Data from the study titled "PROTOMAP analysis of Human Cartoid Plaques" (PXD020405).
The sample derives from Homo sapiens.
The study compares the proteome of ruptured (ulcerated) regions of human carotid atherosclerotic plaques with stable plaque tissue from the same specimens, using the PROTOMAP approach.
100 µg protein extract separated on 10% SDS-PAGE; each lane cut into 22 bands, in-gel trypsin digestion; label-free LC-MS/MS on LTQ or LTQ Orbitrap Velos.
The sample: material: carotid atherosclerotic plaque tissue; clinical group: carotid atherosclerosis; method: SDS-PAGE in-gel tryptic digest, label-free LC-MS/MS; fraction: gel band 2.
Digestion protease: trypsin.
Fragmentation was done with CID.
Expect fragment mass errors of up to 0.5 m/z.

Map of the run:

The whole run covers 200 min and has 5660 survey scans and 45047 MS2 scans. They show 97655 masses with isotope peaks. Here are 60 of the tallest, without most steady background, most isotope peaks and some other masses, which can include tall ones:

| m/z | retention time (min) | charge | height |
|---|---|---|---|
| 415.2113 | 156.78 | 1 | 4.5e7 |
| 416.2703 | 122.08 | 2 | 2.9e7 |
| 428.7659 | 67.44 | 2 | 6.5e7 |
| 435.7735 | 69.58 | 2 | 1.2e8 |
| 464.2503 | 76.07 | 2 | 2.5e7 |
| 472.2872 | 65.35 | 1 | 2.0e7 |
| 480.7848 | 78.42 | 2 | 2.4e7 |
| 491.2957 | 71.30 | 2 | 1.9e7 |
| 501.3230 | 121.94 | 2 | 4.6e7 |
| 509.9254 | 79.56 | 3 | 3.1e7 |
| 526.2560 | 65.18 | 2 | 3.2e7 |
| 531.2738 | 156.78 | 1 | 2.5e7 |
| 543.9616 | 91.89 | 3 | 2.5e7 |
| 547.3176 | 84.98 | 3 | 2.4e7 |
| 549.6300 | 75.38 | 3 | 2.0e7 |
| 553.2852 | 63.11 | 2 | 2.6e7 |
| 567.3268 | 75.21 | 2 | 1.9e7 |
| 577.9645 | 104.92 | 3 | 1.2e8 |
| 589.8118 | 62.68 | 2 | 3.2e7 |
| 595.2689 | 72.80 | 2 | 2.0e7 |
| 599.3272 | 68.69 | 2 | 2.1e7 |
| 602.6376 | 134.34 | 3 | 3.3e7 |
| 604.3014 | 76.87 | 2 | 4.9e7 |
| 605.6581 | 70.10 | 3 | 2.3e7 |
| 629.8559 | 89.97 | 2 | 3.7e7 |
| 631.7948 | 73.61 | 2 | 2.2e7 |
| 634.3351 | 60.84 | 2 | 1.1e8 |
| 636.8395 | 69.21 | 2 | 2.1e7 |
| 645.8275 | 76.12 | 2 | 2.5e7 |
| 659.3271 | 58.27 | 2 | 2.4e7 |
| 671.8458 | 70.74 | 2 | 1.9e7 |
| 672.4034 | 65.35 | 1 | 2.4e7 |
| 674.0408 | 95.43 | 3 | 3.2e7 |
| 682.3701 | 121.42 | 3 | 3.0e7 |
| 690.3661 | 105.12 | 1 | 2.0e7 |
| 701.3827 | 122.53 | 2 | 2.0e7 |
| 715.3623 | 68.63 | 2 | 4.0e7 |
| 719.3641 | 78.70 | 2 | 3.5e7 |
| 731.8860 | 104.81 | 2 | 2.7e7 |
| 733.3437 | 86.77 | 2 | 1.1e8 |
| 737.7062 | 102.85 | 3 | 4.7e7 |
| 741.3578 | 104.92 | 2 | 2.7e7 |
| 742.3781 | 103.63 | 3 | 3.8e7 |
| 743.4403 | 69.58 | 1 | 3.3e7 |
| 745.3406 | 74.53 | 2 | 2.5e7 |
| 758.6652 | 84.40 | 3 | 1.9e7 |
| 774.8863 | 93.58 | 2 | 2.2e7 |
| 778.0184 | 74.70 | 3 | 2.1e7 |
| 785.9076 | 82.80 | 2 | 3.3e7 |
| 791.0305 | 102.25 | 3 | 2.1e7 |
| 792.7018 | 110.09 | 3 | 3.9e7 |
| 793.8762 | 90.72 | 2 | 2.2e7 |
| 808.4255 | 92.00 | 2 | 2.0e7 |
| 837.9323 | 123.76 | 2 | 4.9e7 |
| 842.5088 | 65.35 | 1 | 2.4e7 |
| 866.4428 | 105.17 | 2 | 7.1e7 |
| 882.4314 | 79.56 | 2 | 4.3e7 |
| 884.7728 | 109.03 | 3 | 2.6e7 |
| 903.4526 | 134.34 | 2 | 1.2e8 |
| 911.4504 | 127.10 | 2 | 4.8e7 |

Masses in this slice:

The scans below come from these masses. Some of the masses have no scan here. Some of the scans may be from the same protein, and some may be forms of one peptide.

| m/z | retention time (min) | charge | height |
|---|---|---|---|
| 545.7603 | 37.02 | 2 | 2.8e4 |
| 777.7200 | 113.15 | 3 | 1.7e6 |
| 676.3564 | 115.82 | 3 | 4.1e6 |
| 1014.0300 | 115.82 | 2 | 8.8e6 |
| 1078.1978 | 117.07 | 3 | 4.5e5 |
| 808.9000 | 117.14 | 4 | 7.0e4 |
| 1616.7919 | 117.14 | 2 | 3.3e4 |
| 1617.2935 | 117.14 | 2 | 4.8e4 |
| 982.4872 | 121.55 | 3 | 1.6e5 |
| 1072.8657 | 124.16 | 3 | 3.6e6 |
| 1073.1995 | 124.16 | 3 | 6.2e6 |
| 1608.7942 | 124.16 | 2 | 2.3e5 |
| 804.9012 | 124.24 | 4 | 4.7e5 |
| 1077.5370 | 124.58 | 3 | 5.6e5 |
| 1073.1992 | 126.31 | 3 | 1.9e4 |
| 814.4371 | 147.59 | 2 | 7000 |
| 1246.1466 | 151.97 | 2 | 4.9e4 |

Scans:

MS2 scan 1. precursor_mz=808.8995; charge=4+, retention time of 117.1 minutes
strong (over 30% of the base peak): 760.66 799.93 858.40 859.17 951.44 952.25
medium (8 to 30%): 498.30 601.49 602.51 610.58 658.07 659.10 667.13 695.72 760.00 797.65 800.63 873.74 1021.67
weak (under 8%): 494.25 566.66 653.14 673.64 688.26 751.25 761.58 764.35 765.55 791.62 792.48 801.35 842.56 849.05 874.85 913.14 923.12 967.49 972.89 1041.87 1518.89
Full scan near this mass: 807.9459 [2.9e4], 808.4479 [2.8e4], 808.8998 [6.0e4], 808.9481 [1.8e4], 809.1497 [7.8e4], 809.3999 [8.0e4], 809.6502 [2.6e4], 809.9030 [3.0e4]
Annotated peaks: b5 = 498.30, b11++ = 610.58, b12++ = 667.13, y7 = 673.64, b13++ = 695.72, b14++ = 760.00, y8 = 760.66, y8 isotope = 761.58, y16-H2O++ = 800.63, y17-H2O++ = 849.05, y17++ = 858.40, y9 = 873.74, y9 isotope = 874.85, y19++ = 951.44, b18++ = 967.49, y10 = 972.89, b14 = 1518.89
Putative peptide: ANQAIQM[Oxidation]AC[Carbamidomethyl]QSLGEPGC[Carbamidomethyl]TQAQVLSAATIVAK (confidence 90%)
From: Talin-1 (TLN1, Q9Y490)

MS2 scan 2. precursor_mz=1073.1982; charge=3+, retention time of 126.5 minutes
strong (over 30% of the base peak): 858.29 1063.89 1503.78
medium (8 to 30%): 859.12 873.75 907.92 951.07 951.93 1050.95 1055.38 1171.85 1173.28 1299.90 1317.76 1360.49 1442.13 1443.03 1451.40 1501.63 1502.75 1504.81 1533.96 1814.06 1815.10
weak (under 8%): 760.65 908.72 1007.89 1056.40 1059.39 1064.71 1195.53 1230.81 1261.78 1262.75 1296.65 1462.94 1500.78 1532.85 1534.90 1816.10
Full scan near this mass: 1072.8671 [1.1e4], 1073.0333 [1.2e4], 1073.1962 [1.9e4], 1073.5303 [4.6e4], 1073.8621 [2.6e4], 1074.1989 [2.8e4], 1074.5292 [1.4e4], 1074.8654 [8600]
Against scan 1, the neutral mass is about 15.00 Da lighter. Shared peaks include that scan's y8, y9 and y17++. Shifted by that mass: scan 1's b14 to 1503.78.
Annotated peaks: y8 = 760.65, y17++ = 858.29, y9 = 873.75, y19++ or b18-H2O++ = 951.07, y20++ = 1007.89, y12 = 1171.85, b22++ = 1173.28, y23++ = 1195.53, y25++ = 1296.65, y13 = 1299.90, b12 = 1317.76, b28++ = 1451.40, b29++ = 1500.78, b14 = 1503.78, b14 isotope = 1504.81
Putative peptide: ANQAIQMAC[Carbamidomethyl]Q[Deamidated]SLGEPGC[Carbamidomethyl]TQAQVLSAATIVAK (confidence 50%) / AN[Deamidated]QAIQMAC[Carbamidomethyl]QSLGEPGC[Carbamidomethyl]TQAQVLSAATIVAK (confidence 15%) / ANQAIQ[Deamidated]MAC[Carbamidomethyl]QSLGEPGC[Carbamidomethyl]TQAQVLSAATIVAK (confidence 5%) / ANQ[Deamidated]AIQMAC[Carbamidomethyl]QSLGEPGC[Carbamidomethyl]TQAQVLSAATIVAK (confidence 5%)
From: Talin-1 (TLN1, Q9Y490), if the peptide is right

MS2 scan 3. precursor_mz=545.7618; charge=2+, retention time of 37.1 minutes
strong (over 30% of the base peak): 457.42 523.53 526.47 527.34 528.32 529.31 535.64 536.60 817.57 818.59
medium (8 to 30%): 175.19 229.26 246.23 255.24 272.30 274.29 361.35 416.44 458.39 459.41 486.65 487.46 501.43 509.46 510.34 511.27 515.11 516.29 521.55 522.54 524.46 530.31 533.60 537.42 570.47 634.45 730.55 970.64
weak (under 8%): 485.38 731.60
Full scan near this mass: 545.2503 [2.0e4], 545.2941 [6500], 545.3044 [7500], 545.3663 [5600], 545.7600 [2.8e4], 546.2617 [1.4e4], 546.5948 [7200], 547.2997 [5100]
Annotated peaks: y1 = 175.19, y4++ = 229.26, a2 = 246.23, b2 = 274.29, b3 = 361.35, y4 = 457.42, y4 isotope = 458.39, y5 = 570.47, b5 = 634.45, y6 = 730.55, y7 = 817.57, y7 isotope = 818.59
Putative peptide: C[Propionamide]VSC[Carbamidomethyl]LPGQR (confidence 75%)
From: Talin-1 (TLN1, Q9Y490), if the peptide is right

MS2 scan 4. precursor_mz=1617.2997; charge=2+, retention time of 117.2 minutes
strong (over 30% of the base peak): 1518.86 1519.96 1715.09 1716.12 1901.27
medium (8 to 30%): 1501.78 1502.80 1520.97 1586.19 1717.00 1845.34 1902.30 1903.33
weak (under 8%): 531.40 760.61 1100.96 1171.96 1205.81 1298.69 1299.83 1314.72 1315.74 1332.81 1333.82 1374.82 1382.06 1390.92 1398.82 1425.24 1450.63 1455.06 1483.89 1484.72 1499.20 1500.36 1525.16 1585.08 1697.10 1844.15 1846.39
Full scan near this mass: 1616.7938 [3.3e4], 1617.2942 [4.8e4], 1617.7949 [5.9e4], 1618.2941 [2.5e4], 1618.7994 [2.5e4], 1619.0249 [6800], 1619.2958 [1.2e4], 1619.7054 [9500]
Annotated peaks: y5 = 531.40, y8 = 760.61, y11 = 1100.96, y12 = 1171.96, b12-H2O = 1314.72, b12 = 1332.81, b12 isotope = 1333.82, b14-NH3 = 1501.78, b14-NH3 isotope = 1502.80, b14 = 1518.86, b14 isotope = 1519.96, y17-H2O = 1697.10, y17 = 1715.09, y17 isotope = 1716.12, y18 = 1844.15, y19 = 1901.27, y19 isotope = 1902.30
Putative peptide: ANQAIQM[Oxidation]AC[Carbamidomethyl]QSLGEPGC[Carbamidomethyl]TQAQVLSAATIVAK picked at isotope +1 (confidence 85%)
From: Talin-1 (TLN1, Q9Y490)

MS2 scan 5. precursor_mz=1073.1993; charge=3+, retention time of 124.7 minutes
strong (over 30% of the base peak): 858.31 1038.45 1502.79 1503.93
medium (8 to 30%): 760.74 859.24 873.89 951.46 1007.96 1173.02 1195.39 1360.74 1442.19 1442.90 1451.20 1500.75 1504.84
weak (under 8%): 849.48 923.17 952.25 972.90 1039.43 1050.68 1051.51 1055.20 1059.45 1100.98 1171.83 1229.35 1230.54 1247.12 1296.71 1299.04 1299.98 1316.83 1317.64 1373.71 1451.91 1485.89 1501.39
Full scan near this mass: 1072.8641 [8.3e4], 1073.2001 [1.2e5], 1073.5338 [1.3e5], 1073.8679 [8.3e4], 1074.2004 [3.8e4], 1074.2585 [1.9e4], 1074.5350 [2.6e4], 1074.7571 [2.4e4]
Against scan 1, the neutral mass is about 14.99 Da lighter. Recurring here: scan 1's y8, y9, y10 and y17++.
Annotated peaks: y8 = 760.74, y17++ = 858.31, y9 = 873.89, y18++ = 923.17, y10 = 972.90, y20++ = 1007.96, b20-H2O++ = 1050.68, y11 = 1100.98, y12 = 1171.83, b22++ = 1173.02, y25++ = 1296.71, b12 = 1316.83, b12 isotope = 1317.64, y26++ = 1360.74, b13 = 1373.71, b28++ = 1451.20, b14-NH3 = 1485.89, b29++ = 1500.75, b14 = 1502.79, b14 isotope = 1503.93
Putative peptide: ANQAIQMAC[Carbamidomethyl]QSLGEPGC[Carbamidomethyl]TQ[Deamidated]AQVLSAATIVAK (confidence 75%)
From: Talin-1 (TLN1, Q9Y490), if the peptide is right

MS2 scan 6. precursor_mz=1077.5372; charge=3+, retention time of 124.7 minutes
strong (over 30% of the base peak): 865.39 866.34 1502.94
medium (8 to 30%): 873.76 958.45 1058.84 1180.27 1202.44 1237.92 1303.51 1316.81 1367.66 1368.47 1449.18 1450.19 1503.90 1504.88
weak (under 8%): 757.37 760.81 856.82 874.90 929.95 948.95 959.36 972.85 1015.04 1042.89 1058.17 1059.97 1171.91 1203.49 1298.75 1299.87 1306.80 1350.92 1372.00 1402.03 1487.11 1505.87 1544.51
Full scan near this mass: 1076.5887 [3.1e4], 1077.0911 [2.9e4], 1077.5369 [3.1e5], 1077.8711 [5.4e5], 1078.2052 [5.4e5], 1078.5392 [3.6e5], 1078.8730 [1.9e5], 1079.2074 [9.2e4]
Annotated peaks: b7 = 757.37, y8 = 760.81, y17++ = 865.39, y9 = 873.76, y9 isotope = 874.90, y18++ = 929.95, y19++ = 958.45, y10 = 972.85, y20++ = 1015.04, y21++ = 1058.17, y12 = 1171.91, y23++ = 1202.44, y24++ = 1237.92, b12-H2O = 1298.75, y25++ = 1303.51, b12 = 1316.81, b26++ = 1350.92, y26++ = 1367.66, b28-H2O++ = 1449.18, b14 = 1502.94, b14 isotope = 1503.90
Putative peptide: ANQAIQMAC[Carbamidomethyl]QSLGEPGC[Propionamide]TQAQVLSAATIVAK (confidence 35%)
From: Talin-1 (TLN1, Q9Y490), if the peptide is right

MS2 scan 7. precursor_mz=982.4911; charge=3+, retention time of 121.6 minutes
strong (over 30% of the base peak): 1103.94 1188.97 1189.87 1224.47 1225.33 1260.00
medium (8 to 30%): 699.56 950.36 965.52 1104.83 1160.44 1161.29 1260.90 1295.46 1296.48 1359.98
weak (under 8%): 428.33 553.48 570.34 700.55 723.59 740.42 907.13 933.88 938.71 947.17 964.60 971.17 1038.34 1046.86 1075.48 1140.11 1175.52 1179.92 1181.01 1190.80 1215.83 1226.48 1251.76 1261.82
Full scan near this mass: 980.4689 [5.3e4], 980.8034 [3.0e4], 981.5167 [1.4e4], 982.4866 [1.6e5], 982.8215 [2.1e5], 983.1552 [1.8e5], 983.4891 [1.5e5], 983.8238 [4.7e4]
Annotated peaks: b4 = 428.33, b6 = 570.34, y6 = 699.56, y6 isotope = 700.55, b8 = 740.42, y17++ = 947.17, b10-H2O = 964.60, b10-NH3 = 965.52, y19++ = 1046.86, y20++ = 1103.94, y21++ = 1160.44, y22++ = 1188.97, y23++ = 1224.47, y11 = 1251.76, y24++ = 1260.00, y25++ = 1295.46, y26++ = 1359.98
Putative peptide: LNEAAAGLNQAATELVQASRGT[Phospho]PQDLAR (confidence 55%) / LNEAAAGLNQAATELVQAS[Phospho]RGTPQDLAR (confidence 35%)
From: Talin-1 (TLN1, Q9Y490)

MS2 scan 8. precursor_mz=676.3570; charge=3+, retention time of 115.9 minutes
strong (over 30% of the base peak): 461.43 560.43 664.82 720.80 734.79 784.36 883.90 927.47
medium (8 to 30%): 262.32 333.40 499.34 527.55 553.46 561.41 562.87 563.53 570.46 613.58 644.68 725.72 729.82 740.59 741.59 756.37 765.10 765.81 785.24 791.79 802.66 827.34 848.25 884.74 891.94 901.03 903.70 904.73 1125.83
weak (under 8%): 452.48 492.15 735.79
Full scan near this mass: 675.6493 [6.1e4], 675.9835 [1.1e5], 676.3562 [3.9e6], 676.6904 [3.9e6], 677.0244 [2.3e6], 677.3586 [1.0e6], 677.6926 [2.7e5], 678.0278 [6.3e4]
Annotated peaks: y2 = 262.32, y3 = 333.40, y8++ = 452.48, y4 = 461.43, b10++ = 492.15, b5 = 499.34, b11++ = 527.55, b6-NH3 = 553.46, y5 = 560.43, y5 isotope = 561.41, b12++ = 562.87, b6 = 570.46, b13++ = 613.58, y12++ = 644.68, b15-H2O++ = 725.72, y14++ = 729.82, b15++ = 734.79, b8 = 740.59, b8 isotope = 741.59, y15++ = 765.10, b16++ = 784.36, y16-H2O++ = 791.79, y7 = 802.66, b17++ = 848.25, b18++ = 883.90, y8 = 903.70, y8 isotope = 904.73, b19++ = 927.47
Putative peptide: LNEAAAGLNQAATELVQASR (confidence 90%)
From: Talin-1 (TLN1, Q9Y490)

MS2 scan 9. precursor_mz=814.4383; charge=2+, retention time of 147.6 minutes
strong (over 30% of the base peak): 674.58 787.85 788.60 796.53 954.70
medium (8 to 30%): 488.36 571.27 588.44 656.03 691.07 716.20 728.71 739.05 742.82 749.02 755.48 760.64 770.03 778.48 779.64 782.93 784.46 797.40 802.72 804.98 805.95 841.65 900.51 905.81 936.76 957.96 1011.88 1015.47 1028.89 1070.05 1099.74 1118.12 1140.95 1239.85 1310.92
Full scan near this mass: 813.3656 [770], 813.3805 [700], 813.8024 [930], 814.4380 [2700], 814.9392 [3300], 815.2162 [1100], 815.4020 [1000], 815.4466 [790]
Annotated peaks: y5 = 488.36, y7 = 674.58, b8 = 728.71, y8 = 787.85, b9 = 841.65, y9 = 900.51, b10-H2O = 936.76, b10 = 954.70, b11 = 1011.88, y10 = 1028.89, y11 = 1099.74, b12 = 1140.95, b13 = 1239.85, b14 = 1310.92
Putative peptide: AVSSAIAQLLGEVAQGN (confidence 99%)
From: Talin-1 (TLN1, Q9Y490)

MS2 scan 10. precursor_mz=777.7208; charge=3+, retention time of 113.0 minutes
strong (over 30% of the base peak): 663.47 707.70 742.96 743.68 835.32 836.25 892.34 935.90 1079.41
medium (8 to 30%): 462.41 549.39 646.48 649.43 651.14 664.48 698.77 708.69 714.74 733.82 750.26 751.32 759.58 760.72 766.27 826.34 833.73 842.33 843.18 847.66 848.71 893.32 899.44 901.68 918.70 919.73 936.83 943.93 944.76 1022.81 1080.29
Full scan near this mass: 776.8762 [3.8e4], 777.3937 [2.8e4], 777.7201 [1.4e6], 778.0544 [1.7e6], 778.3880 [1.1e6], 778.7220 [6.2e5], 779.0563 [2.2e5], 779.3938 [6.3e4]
Annotated peaks: y3 = 462.41, y4 = 549.39, y5-NH3 = 646.48, b12++ = 651.14, y5 = 663.47, y5 isotope = 664.48, b13++ = 707.70, b14++ = 742.96, b16++ = 835.32, y7 = 847.66, y7 isotope = 848.71, b17++ = 892.34, y8 = 918.70, y8 isotope = 919.73, b18++ = 935.90, b19++ = 1022.81, b20++ = 1079.41
Putative peptide: DKAPGQLEC[Carbamidomethyl]ETAIAALNSC[Propionamide]LR (confidence 40%)
From: Talin-1 (TLN1, Q9Y490), if the peptide is right

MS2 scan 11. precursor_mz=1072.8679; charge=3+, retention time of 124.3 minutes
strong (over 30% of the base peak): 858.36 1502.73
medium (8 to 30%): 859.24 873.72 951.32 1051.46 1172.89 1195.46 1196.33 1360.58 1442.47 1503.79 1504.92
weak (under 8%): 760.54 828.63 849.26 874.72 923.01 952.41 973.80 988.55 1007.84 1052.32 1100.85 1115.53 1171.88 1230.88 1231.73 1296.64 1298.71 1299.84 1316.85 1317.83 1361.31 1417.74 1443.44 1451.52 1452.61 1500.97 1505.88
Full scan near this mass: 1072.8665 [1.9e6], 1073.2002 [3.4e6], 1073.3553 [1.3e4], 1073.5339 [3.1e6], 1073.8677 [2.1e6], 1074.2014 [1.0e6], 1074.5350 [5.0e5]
Compared with scan 1, the neutral mass is about 15.99 Da lighter. Shared peaks include that scan's y8, y9, y17++ and y19++. Shifted by that mass: that scan's b14 to 1502.73.
Annotated peaks: y8 = 760.54, b8 = 828.63, y17++ = 858.36, y9 = 873.72, y9 isotope = 874.72, y19++ = 951.32, b9 = 988.55, y20++ = 1007.84, y21++ = 1051.46, y11 = 1100.85, y22++ = 1115.53, y12 = 1171.88, b22++ = 1172.89, y23++ = 1195.46, y24++ = 1230.88, b12-H2O = 1298.71, y13 = 1299.84, b12 = 1316.85, y26++ = 1360.58, b14 = 1502.73, b14 isotope = 1503.79
Putative peptide: ANQAIQMAC[Carbamidomethyl]QSLGEPGC[Carbamidomethyl]TQAQVLSAATIVAK (confidence 90%)
From: Talin-1 (TLN1, Q9Y490)

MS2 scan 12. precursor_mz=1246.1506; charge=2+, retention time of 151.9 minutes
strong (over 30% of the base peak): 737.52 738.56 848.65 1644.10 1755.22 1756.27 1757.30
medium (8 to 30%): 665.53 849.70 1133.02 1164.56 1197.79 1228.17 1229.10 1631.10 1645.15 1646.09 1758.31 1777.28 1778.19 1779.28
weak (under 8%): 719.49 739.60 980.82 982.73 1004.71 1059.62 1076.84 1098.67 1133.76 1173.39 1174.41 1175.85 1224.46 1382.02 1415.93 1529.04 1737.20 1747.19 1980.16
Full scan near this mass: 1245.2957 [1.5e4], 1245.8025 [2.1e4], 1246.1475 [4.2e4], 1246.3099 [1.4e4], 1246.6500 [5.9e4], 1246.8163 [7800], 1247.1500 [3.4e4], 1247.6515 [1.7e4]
Annotated peaks: none made
Putative peptide: not identified

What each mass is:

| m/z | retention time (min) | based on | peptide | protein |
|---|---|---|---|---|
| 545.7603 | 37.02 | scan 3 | C[Propionamide]VSC[Carbamidomethyl]LPGQR (uncertain) | TLN1, if the peptide is right |
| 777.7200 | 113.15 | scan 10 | DKAPGQLEC[Carbamidomethyl]ETAIAALNSC[Propionamide]LR (only a guess) | TLN1, if the peptide is right |
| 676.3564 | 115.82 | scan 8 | LNEAAAGLNQAATELVQASR | TLN1 |
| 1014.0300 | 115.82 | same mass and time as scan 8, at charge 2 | LNEAAAGLNQAATELVQASR | TLN1 |
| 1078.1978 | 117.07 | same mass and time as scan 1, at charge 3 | ANQAIQM[Oxidation]AC[Carbamidomethyl]QSLGEPGC[Carbamidomethyl]TQAQVLSAATIVAK | TLN1 |
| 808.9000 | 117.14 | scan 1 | ANQAIQM[Oxidation]AC[Carbamidomethyl]QSLGEPGC[Carbamidomethyl]TQAQVLSAATIVAK | TLN1 |
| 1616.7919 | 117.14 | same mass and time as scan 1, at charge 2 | ANQAIQM[Oxidation]AC[Carbamidomethyl]QSLGEPGC[Carbamidomethyl]TQAQVLSAATIVAK | TLN1 |
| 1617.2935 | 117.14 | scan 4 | ANQAIQM[Oxidation]AC[Carbamidomethyl]QSLGEPGC[Carbamidomethyl]TQAQVLSAATIVAK picked at isotope +1 | TLN1 |
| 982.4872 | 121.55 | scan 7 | LNEAAAGLNQAATELVQASRGT[Phospho]PQDLAR (site uncertain) | TLN1 |
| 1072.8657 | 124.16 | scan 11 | ANQAIQMAC[Carbamidomethyl]QSLGEPGC[Carbamidomethyl]TQAQVLSAATIVAK | TLN1 |
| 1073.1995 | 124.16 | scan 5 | ANQAIQMAC[Carbamidomethyl]QSLGEPGC[Carbamidomethyl]TQ[Deamidated]AQVLSAATIVAK (uncertain) | TLN1, if the peptide is right |
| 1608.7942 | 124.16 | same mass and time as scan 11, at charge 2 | ANQAIQMAC[Carbamidomethyl]QSLGEPGC[Carbamidomethyl]TQAQVLSAATIVAK | TLN1 |
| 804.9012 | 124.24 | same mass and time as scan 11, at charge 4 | ANQAIQMAC[Carbamidomethyl]QSLGEPGC[Carbamidomethyl]TQAQVLSAATIVAK | TLN1 |
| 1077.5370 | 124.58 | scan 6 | ANQAIQMAC[Carbamidomethyl]QSLGEPGC[Propionamide]TQAQVLSAATIVAK (only a guess) | TLN1, if the peptide is right |
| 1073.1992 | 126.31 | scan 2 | ANQAIQMAC[Carbamidomethyl]Q[Deamidated]SLGEPGC[Carbamidomethyl]TQAQVLSAATIVAK (uncertain) | TLN1, if the peptide is right |
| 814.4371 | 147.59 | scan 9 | AVSSAIAQLLGEVAQGN | TLN1 |
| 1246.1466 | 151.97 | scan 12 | not assigned | - |

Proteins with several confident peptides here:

- Scans 1, 4, 7, 8, 9 and 11: 4 peptides of Talin-1 (TLN1, Q9Y490). These scans cover residues 1097-1113, 1242-1269 and 1470-1500 of its 2541 residues. Scans 2, 3, 5, 6 and 10 may belong here too.